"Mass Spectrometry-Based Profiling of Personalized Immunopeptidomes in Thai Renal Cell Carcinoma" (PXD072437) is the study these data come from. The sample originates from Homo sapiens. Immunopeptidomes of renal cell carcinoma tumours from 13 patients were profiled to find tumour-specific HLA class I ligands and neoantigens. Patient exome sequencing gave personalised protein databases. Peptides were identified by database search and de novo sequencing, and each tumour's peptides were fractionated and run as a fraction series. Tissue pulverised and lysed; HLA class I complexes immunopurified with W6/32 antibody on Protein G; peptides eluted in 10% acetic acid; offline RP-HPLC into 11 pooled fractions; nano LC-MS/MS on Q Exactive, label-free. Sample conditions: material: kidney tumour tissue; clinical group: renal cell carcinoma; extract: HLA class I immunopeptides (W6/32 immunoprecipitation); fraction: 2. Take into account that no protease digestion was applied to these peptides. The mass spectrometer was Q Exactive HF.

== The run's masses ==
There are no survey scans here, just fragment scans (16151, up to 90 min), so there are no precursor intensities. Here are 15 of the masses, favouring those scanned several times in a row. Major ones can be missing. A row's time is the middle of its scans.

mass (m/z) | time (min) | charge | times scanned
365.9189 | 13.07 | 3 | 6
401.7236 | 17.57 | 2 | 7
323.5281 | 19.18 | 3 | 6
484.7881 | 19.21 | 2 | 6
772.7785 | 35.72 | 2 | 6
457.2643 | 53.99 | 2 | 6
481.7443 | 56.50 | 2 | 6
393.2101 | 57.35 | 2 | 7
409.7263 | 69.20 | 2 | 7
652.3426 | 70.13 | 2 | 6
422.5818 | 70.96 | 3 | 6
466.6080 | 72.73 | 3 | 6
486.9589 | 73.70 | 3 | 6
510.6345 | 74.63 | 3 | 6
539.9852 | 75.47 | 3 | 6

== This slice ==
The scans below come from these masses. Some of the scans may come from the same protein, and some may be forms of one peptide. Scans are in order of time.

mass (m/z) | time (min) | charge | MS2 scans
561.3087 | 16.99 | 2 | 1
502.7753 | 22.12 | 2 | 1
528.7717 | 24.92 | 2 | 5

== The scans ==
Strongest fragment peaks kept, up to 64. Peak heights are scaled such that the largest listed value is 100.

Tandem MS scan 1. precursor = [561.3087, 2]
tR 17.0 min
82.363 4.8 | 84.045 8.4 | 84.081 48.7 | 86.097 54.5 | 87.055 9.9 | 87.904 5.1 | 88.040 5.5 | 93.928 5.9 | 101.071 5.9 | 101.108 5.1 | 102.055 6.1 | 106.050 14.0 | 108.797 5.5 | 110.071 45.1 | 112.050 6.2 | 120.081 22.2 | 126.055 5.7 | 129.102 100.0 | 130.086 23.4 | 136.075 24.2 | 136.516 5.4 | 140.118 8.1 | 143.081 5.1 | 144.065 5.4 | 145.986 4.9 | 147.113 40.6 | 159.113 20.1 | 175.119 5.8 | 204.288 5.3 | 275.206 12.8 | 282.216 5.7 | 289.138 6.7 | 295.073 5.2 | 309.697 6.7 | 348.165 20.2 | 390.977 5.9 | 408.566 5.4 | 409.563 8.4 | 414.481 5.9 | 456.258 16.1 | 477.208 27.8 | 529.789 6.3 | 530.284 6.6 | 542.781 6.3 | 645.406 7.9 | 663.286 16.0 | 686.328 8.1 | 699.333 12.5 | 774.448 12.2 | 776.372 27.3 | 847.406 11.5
Annotated peaks: a1 = 84.045 | imm. K-NH3 = 84.081 | imm. L/I = 86.097 | imm. Q = 101.071 | imm. K = 101.108 | imm. E = 102.055 | imm. H = 110.071 | y1-H2O = 129.102 | y1-NH3 = 130.086 | y1 = 147.113 | y2 = 275.206 | b3 = 348.165 | y7(2+) = 456.258 | b4 = 477.208 | y5 = 645.406 | b5 = 663.286 | y6 = 774.448 | b6 = 776.372 | b7 = 847.406
Leading candidate: (-17.03)-QVHEWLAKK
Chance of being right: 99%
Protein: NFX1-type zinc finger-containing protein 1 (ZNFX1, Q9P2E3)

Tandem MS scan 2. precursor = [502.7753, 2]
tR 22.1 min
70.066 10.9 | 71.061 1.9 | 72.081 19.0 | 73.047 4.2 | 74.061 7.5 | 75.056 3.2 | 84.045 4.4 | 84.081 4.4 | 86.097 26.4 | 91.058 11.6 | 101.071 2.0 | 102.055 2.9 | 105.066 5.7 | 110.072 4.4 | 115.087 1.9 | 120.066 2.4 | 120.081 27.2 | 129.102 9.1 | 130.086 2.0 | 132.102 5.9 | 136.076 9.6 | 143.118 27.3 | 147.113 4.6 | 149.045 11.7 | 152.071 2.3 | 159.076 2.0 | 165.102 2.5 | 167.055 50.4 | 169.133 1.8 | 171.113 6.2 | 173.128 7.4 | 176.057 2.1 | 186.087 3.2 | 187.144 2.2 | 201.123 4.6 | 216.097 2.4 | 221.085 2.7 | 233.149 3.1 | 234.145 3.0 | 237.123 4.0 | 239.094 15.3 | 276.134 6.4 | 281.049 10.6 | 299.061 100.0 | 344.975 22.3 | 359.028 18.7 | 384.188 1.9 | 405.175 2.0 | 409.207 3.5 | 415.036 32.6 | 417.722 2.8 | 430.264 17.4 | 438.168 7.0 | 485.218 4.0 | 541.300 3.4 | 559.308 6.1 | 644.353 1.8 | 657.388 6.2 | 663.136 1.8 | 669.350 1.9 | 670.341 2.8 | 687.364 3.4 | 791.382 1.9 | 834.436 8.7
Annotated peaks: imm. P = 70.066 | imm. V = 72.081 | imm. E-H2O = 84.045 | imm. K-NH3 = 84.081 | imm. L/I = 86.097 | imm. Q = 101.071 | imm. E = 102.055 | imm. F = 120.081 | y1-H2O = 129.102 | y1-NH3 = 130.086 | a2 = 143.118 | y1 = 147.113 | b2 = 171.113 | y2 = 234.145 | int(FQE) = 405.175 | y7-NH3(2+) = 409.207 | y7(2+) = 417.722 | y4 = 430.264 | y5-H2O = 541.300 | y5 = 559.308 | y6-H2O = 669.350 | y6-NH3 = 670.341 | y6 = 687.364 | y7 = 834.436
Leading candidate: GIFQEPVSK
Chance of being right: 99%
Protein: Very large A-kinase anchor protein (CRYBG3, Q68DQ2)

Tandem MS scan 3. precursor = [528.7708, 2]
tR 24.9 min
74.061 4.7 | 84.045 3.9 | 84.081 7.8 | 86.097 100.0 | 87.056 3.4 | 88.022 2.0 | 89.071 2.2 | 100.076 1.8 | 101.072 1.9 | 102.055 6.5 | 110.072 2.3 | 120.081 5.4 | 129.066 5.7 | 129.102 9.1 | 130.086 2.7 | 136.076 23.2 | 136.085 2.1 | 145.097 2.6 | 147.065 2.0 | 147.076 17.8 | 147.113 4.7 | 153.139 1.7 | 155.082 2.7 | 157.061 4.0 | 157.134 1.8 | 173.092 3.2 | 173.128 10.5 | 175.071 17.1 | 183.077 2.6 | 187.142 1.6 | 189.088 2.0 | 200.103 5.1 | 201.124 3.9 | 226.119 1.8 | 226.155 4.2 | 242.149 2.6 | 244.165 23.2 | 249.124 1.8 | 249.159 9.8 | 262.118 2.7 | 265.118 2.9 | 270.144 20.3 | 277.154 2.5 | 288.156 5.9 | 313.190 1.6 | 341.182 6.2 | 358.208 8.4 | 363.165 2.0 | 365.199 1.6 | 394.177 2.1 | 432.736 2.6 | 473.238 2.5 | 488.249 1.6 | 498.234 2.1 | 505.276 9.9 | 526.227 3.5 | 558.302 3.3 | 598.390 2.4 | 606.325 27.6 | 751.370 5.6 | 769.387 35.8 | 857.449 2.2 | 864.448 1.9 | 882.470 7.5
Annotated peaks: imm. T = 74.061 | imm. K-NH3 = 84.081 | imm. L/I = 86.097 | imm. N = 87.056 | imm. F = 120.081 | y1-H2O = 129.102 | y1-NH3 = 130.086 | imm. Y = 136.076 | a2 = 147.076 | y1 = 147.113 | b2-H2O = 157.061 | int(SL-CO) = 173.128 | b2 = 175.071 | int(SL) = 201.124 | y2-H2O = 226.155 | y2 = 244.165 | int(TF) = 249.124 | int(LY-CO) = 249.159 | int(FN) = 262.118 | int(YT) = 265.118 | b3-H2O = 270.144 | int(LY) = 277.154 | b3 = 288.156 | y3-NH3 = 341.182 | y3 = 358.208 | int(TFN) = 363.165 | y7-H2O(2+) = 432.736 | y4-NH3 = 488.249 | y4 = 505.276 | int(YTFN) = 526.227 | y5 = 606.325 | y6-H2O = 751.370 | y6 = 769.387 | y7 = 882.470
Leading candidate: SSLYTFNPK
Chance of being right: 99%
Protein: Calcium homeostasis modulator protein 6 (CALHM6, Q5R3K3)

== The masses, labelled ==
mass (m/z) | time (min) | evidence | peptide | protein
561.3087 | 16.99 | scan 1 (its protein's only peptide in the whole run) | (-17.03)-QVHEWLAKK | ZNFX1 (rests on one peptide)
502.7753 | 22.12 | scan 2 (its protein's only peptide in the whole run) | GIFQEPVSK | CRYBG3 (rests on one peptide)
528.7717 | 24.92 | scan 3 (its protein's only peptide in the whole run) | SSLYTFNPK | CALHM6 (rests on one peptide)